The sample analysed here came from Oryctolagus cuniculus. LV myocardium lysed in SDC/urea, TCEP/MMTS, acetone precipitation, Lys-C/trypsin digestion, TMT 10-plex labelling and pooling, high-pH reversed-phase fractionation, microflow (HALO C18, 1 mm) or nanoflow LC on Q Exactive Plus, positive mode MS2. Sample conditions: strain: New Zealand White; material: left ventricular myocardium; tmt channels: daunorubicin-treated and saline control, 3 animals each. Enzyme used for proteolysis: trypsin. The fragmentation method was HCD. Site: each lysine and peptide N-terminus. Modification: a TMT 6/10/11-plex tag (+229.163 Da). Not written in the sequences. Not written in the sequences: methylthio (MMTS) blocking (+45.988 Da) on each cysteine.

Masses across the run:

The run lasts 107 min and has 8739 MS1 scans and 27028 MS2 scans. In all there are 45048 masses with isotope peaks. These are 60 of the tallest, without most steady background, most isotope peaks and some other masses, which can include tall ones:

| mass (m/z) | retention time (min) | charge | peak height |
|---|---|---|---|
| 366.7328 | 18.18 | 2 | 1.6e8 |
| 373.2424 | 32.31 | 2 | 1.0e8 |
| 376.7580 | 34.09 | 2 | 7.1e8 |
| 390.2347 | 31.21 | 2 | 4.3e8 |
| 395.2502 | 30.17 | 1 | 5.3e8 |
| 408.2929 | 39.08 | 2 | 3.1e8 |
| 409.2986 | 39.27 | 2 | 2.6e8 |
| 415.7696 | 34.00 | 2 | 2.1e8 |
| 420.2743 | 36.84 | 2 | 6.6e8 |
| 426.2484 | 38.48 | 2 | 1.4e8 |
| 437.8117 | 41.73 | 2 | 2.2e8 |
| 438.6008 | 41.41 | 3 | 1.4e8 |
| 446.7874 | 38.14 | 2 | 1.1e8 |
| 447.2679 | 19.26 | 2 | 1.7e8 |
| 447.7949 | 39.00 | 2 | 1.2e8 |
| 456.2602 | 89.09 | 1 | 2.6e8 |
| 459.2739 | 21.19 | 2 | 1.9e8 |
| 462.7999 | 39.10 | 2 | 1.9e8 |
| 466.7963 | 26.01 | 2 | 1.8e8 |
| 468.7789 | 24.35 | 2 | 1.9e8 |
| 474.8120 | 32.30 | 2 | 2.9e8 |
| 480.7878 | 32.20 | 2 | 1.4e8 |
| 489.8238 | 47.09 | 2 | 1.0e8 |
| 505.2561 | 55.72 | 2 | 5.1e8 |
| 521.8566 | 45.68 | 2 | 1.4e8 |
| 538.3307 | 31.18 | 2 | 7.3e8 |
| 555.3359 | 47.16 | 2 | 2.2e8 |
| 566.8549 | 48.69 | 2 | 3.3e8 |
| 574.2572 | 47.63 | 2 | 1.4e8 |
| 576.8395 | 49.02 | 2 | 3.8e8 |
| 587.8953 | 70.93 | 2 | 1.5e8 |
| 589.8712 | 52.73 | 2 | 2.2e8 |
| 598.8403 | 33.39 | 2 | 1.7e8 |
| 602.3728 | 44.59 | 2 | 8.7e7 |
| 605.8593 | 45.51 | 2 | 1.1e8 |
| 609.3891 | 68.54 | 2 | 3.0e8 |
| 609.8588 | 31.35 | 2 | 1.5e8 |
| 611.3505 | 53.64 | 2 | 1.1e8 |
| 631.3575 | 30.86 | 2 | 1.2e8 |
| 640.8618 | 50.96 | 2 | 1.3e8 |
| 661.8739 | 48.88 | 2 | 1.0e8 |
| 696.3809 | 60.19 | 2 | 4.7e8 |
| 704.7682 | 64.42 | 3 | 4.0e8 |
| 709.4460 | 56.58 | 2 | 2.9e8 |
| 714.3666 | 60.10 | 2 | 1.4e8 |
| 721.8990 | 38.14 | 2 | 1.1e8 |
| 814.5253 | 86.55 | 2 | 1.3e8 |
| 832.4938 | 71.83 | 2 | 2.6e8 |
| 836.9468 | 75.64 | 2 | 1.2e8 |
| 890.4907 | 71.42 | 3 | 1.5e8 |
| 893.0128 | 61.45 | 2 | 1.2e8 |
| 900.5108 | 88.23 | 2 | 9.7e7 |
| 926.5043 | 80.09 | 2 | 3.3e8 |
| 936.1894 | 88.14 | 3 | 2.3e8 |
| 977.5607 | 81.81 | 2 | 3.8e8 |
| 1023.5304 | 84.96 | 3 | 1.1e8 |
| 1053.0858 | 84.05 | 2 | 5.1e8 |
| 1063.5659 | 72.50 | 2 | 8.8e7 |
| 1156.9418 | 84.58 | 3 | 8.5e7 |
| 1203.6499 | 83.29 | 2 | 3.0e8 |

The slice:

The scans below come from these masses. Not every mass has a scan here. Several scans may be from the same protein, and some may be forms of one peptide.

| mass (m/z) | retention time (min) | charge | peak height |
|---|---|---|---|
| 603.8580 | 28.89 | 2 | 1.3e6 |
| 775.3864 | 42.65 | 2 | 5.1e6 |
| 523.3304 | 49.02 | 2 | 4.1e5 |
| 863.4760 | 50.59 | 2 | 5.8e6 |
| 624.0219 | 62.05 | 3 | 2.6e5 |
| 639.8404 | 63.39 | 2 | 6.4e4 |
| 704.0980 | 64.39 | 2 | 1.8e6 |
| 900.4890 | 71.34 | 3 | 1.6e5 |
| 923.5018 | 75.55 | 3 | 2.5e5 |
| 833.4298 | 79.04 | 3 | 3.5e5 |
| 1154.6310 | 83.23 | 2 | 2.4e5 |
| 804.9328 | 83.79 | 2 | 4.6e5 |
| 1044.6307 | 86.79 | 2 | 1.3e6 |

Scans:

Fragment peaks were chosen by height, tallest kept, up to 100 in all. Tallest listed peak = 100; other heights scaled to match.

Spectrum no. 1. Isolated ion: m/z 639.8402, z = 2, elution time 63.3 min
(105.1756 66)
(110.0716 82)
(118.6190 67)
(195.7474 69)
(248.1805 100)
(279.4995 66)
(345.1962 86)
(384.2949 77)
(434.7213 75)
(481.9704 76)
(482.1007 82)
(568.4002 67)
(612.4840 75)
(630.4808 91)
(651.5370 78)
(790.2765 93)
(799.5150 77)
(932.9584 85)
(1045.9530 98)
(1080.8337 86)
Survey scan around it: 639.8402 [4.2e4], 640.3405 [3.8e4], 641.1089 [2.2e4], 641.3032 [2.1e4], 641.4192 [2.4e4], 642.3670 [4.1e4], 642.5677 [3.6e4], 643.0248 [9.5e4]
Top candidate: unknown

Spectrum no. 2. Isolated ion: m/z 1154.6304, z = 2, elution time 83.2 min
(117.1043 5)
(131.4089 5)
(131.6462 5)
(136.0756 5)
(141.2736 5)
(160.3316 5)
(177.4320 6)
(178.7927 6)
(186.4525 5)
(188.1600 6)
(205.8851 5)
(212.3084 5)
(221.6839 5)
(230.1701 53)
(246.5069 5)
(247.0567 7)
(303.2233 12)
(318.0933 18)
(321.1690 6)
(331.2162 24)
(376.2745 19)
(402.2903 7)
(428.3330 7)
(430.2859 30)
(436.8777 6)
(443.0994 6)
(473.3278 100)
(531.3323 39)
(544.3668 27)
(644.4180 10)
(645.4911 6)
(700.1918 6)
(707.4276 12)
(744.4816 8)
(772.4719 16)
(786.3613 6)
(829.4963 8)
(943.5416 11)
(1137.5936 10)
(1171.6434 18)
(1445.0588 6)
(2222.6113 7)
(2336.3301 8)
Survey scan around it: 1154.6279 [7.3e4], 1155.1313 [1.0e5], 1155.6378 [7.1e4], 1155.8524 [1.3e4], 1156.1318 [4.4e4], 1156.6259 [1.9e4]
Top candidate: TVTLQGNLDPCALYAPK
P(correct): 99%
From: Uroporphyrinogen decarboxylase (UROD, G1SL80)
Labelled peaks:
473.3278,y2
230.1701,tag ion
531.3323,b3
430.2859,b2
544.3668,y3
331.2162,b1
376.2745,y1
1171.6434,b9
318.0933,internal PCA
772.4719,b5
707.4276,y4
303.2233,a1
943.5416,b7
644.4180,b4
1137.5936,y8
744.4816,a5
829.4963,b6
247.0567,internal PC
402.2903,a2
136.0756,immonium Y

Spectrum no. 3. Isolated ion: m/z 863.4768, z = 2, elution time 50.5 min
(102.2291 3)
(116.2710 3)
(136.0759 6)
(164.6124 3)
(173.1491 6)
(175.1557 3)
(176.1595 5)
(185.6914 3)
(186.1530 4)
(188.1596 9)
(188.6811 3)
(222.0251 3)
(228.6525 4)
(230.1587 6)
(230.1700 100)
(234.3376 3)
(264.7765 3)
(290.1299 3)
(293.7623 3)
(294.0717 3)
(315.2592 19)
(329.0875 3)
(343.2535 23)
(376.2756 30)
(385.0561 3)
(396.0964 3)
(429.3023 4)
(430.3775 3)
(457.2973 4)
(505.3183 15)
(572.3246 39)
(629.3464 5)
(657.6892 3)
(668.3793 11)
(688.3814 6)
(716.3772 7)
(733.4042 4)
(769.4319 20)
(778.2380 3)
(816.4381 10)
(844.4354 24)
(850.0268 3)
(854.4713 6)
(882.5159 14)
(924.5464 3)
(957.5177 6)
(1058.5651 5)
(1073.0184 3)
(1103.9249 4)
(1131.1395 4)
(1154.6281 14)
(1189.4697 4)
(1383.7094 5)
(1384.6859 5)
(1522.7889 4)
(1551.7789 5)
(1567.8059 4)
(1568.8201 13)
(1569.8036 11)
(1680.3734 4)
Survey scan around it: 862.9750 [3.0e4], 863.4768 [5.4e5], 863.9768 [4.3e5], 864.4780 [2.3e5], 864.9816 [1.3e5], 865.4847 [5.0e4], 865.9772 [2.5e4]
Top candidate: LNDGSQITYEK
P(correct): 99%
From: Apoptosis-inducing factor 1, mitochondrial (AIFM1, G1SIM3)
Labelled peaks:
230.1700,tag ion
572.3246,b3
376.2756,y1
844.4354,b6
343.2535,b1
769.4319,y4
315.2592,a1
505.3183,y2
1154.6281,y8
882.5159,y5
668.3793,y3
816.4381,a6
716.3772,b5
136.0759,immonium Y
854.4713,precursor-H2O²⁺
688.3814,a5
957.5177,b7
629.3464,b4
1058.5651,b8
1383.7094,y10
429.3023,a2
457.2973,b2

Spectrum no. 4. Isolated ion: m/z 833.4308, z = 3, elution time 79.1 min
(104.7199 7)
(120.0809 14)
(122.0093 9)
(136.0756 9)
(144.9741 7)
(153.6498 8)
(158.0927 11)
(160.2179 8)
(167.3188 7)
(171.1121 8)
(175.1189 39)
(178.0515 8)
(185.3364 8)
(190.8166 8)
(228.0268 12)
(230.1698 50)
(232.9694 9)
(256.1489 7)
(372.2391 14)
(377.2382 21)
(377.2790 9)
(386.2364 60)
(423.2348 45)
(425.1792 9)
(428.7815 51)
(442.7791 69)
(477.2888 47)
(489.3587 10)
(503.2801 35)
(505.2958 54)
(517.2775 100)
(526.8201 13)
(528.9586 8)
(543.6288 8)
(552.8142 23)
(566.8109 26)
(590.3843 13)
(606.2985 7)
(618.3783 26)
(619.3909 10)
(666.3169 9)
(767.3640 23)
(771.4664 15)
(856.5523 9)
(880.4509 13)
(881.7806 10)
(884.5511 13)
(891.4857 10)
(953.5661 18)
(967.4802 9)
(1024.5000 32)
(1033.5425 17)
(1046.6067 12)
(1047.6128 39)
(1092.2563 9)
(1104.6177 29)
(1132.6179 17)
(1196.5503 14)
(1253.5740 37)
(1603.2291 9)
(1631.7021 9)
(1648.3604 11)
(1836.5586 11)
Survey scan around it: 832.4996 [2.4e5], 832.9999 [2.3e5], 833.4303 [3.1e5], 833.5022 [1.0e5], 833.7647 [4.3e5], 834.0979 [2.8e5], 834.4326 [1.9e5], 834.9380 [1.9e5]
Top candidate: RGITNLCVIGGDGSLTGADTFR
P(correct): 99%
From: ATP-dependent 6-phosphofructokinase, muscle type (PFKM, P00511)
Labelled peaks:
517.2775,b7²⁺
442.7791,b6²⁺
386.2364,b5²⁺
230.1698,tag ion
423.2348,y3
175.1189,y1
1253.5740,y13
1024.5000,y10
1104.6177,a8
566.8109,b8²⁺
767.3640,y7
1132.6179,b8
1033.5425,b7
771.4664,b5
120.0809,immonium F
1196.5503,y12
884.5511,b6
880.4509,y8
158.0927,y1-NH3
967.4802,y9
856.5523,a6
666.3169,y6
171.1121,internal GI

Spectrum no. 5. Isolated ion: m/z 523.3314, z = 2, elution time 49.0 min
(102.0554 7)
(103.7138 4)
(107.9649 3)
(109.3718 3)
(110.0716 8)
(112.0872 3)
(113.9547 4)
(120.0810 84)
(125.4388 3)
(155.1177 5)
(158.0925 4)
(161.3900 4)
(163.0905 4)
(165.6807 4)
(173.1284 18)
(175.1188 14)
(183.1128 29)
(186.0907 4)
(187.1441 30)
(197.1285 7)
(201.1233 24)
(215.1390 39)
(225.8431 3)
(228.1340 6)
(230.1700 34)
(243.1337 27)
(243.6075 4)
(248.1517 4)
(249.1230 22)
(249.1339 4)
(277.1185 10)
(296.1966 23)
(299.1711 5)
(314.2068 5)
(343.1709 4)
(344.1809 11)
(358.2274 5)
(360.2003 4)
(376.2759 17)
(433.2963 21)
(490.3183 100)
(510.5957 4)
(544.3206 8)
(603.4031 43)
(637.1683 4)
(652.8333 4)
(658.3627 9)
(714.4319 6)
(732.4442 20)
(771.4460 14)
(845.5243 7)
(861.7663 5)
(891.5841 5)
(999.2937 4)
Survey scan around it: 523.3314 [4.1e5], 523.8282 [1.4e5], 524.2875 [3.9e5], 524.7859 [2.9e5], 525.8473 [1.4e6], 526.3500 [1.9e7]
Top candidate: unidentified

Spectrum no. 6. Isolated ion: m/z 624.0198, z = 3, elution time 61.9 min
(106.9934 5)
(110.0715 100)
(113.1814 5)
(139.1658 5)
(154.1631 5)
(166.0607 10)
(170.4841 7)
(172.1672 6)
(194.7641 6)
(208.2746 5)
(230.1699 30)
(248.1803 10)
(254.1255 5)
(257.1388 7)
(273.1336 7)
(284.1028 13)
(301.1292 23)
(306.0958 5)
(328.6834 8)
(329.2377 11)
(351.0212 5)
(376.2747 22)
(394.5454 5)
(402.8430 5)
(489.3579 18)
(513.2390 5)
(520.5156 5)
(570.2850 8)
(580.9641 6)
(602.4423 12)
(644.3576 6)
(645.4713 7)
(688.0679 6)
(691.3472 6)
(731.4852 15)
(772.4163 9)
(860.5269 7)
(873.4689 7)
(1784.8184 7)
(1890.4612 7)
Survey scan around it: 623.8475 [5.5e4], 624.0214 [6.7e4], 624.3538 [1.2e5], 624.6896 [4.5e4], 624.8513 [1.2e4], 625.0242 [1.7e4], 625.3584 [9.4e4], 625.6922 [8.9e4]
Top candidate: VWEAGTHEELLK
P(correct): 99%
From: Mitochondrial potassium channel ATP-binding subunit (ABCB8, G1SVN5)
Labelled peaks:
110.0715,immonium H
230.1699,tag ion
376.2747,y1
489.3579,y2
731.4852,y4
602.4423,y3
329.2377,b1
772.4163,b5
570.2850,b8²⁺
860.5269,y5
873.4689,b6
644.3576,b3
691.3472,b10²⁺

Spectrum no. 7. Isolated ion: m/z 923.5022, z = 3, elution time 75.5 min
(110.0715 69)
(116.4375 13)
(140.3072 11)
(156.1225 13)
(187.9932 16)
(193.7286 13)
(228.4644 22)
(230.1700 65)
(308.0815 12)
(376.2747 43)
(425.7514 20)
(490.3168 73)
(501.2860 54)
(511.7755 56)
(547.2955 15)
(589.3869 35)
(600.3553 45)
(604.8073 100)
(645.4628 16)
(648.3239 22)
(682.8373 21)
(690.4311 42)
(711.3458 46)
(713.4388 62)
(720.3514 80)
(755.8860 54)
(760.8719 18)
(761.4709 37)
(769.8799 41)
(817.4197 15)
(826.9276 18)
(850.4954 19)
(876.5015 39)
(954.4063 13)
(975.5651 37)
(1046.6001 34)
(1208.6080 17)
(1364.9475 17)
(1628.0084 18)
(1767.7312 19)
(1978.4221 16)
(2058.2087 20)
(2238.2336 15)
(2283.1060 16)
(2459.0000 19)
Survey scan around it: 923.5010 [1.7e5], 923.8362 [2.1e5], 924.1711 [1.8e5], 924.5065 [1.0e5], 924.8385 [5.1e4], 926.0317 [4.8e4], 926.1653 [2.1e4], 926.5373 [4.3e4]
Top candidate: AAEVLHGDADSSGVLAAVDATVNK
P(correct): 99%
From: Protein disulfide-isomerase A5 (PDIA5, A0A5F9C4L5)
Labelled peaks:
604.8073,b10²⁺
720.3514,b13²⁺
490.3168,y2
110.0715,immonium H
230.1700,tag ion
713.4388,b5
511.7755,b8²⁺
501.2860,b3
711.3458,b13-H2O²⁺
600.3553,b4
376.2747,y1
690.4311,y4
769.8799,b14²⁺
876.5015,y6
761.4709,y5
975.5651,y7
589.3869,y3
1046.6001,y8
648.3239,b11²⁺
682.8373,b12-H2O²⁺
425.7514,b6²⁺
850.4954,b6
760.8719,b14-H2O²⁺
1208.6080,b10
547.2955,b9²⁺
817.4197,b15-H2O²⁺

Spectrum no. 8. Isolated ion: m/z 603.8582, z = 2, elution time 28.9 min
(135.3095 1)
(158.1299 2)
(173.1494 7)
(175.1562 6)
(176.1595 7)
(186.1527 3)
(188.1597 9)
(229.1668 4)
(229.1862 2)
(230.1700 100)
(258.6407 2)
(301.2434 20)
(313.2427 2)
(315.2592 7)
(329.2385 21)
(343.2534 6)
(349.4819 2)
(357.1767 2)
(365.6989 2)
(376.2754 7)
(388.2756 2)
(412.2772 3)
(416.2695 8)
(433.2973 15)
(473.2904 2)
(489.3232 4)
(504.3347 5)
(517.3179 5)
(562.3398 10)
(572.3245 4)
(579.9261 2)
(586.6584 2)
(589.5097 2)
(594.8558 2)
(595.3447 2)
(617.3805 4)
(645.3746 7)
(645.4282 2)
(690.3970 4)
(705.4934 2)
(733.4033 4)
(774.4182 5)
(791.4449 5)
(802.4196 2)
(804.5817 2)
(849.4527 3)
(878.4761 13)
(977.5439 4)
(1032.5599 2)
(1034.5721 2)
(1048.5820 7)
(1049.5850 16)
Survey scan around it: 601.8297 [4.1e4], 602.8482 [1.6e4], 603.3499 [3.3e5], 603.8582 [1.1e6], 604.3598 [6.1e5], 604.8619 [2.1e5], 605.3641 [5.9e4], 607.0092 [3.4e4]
Top candidate: VSTQEGK
P(correct): 99%
From: Gamma-glutamylcyclotransferase (GGCT, G1SNK5)
Labelled peaks:
230.1700,tag ion
329.2385,b1
301.2434,a1
433.2973,y2
878.4761,y6
562.3398,y3
416.2695,b2
376.2754,y1
645.3746,b4
791.4449,y5
774.4182,b5
517.3179,b3
690.3970,y4
489.3232,a3
617.3805,a4
594.8558,precursor-H2O²⁺
595.3447,precursor-NH3²⁺
388.2756,a2

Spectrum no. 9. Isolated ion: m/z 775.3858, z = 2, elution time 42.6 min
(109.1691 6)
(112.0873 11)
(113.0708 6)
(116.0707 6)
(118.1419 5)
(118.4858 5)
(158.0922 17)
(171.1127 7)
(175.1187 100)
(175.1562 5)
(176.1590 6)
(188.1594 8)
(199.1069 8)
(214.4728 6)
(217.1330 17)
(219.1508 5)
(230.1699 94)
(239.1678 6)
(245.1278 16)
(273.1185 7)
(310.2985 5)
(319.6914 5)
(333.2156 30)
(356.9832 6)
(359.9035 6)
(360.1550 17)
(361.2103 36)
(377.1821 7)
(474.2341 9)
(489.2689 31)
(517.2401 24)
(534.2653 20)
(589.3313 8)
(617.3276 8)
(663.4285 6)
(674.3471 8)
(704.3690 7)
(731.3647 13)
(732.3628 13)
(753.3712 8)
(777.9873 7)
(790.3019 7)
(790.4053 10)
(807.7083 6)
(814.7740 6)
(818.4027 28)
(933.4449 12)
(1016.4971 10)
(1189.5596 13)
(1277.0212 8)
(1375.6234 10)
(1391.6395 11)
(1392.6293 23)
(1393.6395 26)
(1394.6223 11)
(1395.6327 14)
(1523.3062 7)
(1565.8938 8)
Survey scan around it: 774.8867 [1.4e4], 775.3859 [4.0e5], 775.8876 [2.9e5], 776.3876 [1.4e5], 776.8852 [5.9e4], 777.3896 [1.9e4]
Top candidate: MQQGGSPTPFDR
P(correct): 99%
From: ATP-dependent 6-phosphofructokinase, muscle type (PFKM, P00511)
Labelled peaks:
175.1187,y1
230.1699,tag ion
361.2103,b1
489.2689,b2
333.2156,a1
818.4027,b6
517.2401,y4-NH3
534.2653,y4
360.1550,internal PFD
217.1330,internal PF-CO
158.0922,y1-NH3
245.1278,internal PF
732.3628,y6
1189.5596,y11
731.3647,b5
933.4449,y9
112.0873,immonium R-NH3
1016.4971,b8
790.4053,a6
617.3276,b3
589.3313,a3
674.3471,b4
199.1069,internal PT
273.1185,y2-NH3
171.1127,internal PT-CO

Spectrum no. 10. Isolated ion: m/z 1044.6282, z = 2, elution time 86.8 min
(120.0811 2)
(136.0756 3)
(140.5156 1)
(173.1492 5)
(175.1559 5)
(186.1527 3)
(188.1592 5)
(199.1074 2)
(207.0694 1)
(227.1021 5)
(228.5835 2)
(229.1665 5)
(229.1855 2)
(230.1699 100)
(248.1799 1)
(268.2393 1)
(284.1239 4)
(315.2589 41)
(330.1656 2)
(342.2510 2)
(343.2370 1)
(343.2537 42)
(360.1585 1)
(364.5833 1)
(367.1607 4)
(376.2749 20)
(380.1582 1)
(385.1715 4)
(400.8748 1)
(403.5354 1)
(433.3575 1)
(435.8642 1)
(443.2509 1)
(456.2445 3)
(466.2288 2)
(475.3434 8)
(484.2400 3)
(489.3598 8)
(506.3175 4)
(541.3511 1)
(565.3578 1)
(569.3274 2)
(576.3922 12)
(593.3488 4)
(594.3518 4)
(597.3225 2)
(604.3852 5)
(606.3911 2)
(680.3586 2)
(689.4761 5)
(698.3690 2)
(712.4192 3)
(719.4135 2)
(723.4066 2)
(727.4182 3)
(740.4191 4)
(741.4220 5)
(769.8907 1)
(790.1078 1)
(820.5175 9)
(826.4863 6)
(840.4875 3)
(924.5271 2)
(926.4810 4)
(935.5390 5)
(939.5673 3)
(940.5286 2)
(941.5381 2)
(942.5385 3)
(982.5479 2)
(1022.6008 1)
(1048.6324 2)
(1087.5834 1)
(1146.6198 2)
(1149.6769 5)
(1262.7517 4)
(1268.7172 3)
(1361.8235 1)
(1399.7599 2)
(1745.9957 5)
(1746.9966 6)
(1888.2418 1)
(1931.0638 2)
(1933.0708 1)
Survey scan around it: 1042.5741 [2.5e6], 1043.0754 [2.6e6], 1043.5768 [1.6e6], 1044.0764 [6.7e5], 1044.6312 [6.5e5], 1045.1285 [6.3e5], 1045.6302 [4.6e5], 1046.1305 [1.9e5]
Top candidate: IPEGTVLTLDMLTVK
P(correct): 99%
From: N-acetylneuraminate-9-phosphate synthase (NANS, G1T3D7)
Labelled peaks:
230.1699,tag ion
343.2537,b1
315.2589,a1
376.2749,y1
576.3922,y3
820.5175,y5
475.3434,y2
1746.9966,y14 iso1
826.4863,b6
227.1021,internal PE
689.4761,y4
1149.6769,y8
1745.9957,y14
935.5390,y6
385.1715,internal PEGT
284.1239,internal PEG
1262.7517,y9
727.4182,b5
1268.7172,b10
484.2400,internal PEGTV
939.5673,b7
1048.6324,y7
199.1074,internal PE-CO
597.3225,internal PEGTVL
330.1656,internal TLD
1399.7599,b11
1022.6008,b8-H2O
360.1585,internal LDM
541.3511,a3
1361.8235,y10
443.2509,internal LTLD

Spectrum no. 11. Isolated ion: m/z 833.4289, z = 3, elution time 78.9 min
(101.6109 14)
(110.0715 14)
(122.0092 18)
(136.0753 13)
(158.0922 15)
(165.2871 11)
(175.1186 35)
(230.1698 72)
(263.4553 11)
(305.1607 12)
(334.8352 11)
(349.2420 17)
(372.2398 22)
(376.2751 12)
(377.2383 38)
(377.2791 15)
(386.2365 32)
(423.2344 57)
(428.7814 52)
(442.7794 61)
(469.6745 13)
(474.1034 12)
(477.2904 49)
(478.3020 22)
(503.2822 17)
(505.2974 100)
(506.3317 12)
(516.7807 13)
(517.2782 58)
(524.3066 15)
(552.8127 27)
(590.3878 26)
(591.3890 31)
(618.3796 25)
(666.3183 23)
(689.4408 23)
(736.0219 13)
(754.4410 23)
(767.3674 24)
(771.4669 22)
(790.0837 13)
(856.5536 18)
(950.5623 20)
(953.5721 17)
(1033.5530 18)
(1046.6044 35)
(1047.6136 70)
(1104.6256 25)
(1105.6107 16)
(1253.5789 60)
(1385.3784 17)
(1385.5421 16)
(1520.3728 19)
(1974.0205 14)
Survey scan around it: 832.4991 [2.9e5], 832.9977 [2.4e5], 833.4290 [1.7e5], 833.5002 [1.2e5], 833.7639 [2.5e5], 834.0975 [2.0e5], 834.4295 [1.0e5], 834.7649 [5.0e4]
Same precursor as scan 4 and at about the same time. Shared peaks include that scan's b6²⁺, b7, b7²⁺, y1, y3, y6, y7 and y13.
Top candidate: RGITNLCVIGGDGSLTGADTFR
P(correct): 90%
From: ATP-dependent 6-phosphofructokinase, muscle type (PFKM, P00511)
Labelled peaks:
230.1698,tag ion
442.7794,b6²⁺
1253.5789,y13
517.2782,b7²⁺
423.2344,y3
175.1186,y1
386.2365,b5²⁺
767.3674,y7
666.3183,y6
754.4410,b5-NH3
771.4669,b5
1033.5530,b7
158.0922,y1-NH3
305.1607,y2-NH3

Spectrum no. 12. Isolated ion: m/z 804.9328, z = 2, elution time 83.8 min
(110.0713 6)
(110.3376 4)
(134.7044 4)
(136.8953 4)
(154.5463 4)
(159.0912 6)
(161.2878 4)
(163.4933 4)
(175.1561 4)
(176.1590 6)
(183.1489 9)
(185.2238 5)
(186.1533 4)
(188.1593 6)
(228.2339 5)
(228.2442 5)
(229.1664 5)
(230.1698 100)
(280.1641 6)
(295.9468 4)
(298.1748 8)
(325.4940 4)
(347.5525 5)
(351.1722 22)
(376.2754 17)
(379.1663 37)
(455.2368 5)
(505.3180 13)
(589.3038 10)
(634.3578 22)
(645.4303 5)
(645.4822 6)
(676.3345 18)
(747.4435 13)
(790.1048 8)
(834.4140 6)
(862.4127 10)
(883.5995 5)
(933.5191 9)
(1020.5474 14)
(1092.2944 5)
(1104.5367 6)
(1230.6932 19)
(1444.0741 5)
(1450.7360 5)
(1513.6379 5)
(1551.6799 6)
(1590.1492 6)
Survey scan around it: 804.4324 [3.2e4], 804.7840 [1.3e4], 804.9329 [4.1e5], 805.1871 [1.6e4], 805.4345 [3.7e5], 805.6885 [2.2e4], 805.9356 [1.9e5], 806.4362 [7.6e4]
Top candidate: CPLSWIEEK
P(correct): 99%
From: Biliverdin reductase A (BLVRA, A0A5F9CXN0)
Labelled peaks:
230.1698,tag ion
379.1663,b1
634.3578,y3
351.1722,a1
1230.6932,y8
676.3345,b4
376.2754,y1
1020.5474,y6
505.3180,y2
747.4435,y4
862.4127,b5
589.3038,b3
933.5191,y5
298.1748,internal PLS
1104.5367,b7
834.4140,a5
280.1641,internal PLS-H2O
159.0912,immonium W

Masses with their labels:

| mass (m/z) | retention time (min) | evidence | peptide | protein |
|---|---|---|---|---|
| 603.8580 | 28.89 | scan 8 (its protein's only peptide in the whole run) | VSTQEGK | GGCT (rests on one peptide) |
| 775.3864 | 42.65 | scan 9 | MQQGGSPTPFDR | PFKM |
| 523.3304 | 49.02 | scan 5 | not assigned | - |
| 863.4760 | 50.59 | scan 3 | LNDGSQITYEK | AIFM1 |
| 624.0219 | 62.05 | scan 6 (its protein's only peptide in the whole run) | VWEAGTHEELLK | ABCB8 (rests on one peptide) |
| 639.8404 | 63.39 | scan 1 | not assigned | - |
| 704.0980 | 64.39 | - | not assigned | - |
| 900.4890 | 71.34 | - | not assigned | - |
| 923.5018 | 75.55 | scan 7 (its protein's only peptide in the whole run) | AAEVLHGDADSSGVLAAVDATVNK | PDIA5 (rests on one peptide) |
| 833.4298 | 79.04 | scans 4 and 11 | RGITNLCVIGGDGSLTGADTFR | PFKM |
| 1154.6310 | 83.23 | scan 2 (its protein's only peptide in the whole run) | TVTLQGNLDPCALYAPK | UROD (rests on one peptide) |
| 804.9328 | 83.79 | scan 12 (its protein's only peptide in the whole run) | CPLSWIEEK | BLVRA (rests on one peptide) |
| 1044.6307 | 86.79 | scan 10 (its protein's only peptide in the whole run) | IPEGTVLTLDMLTVK | NANS (rests on one peptide) |

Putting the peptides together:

- Scans 4, 9 and 11: 2 peptides of ATP-dependent 6-phosphofructokinase, muscle type (PFKM, P00511). These scans cover residues 108-129 and 662-673 of its 780 residues.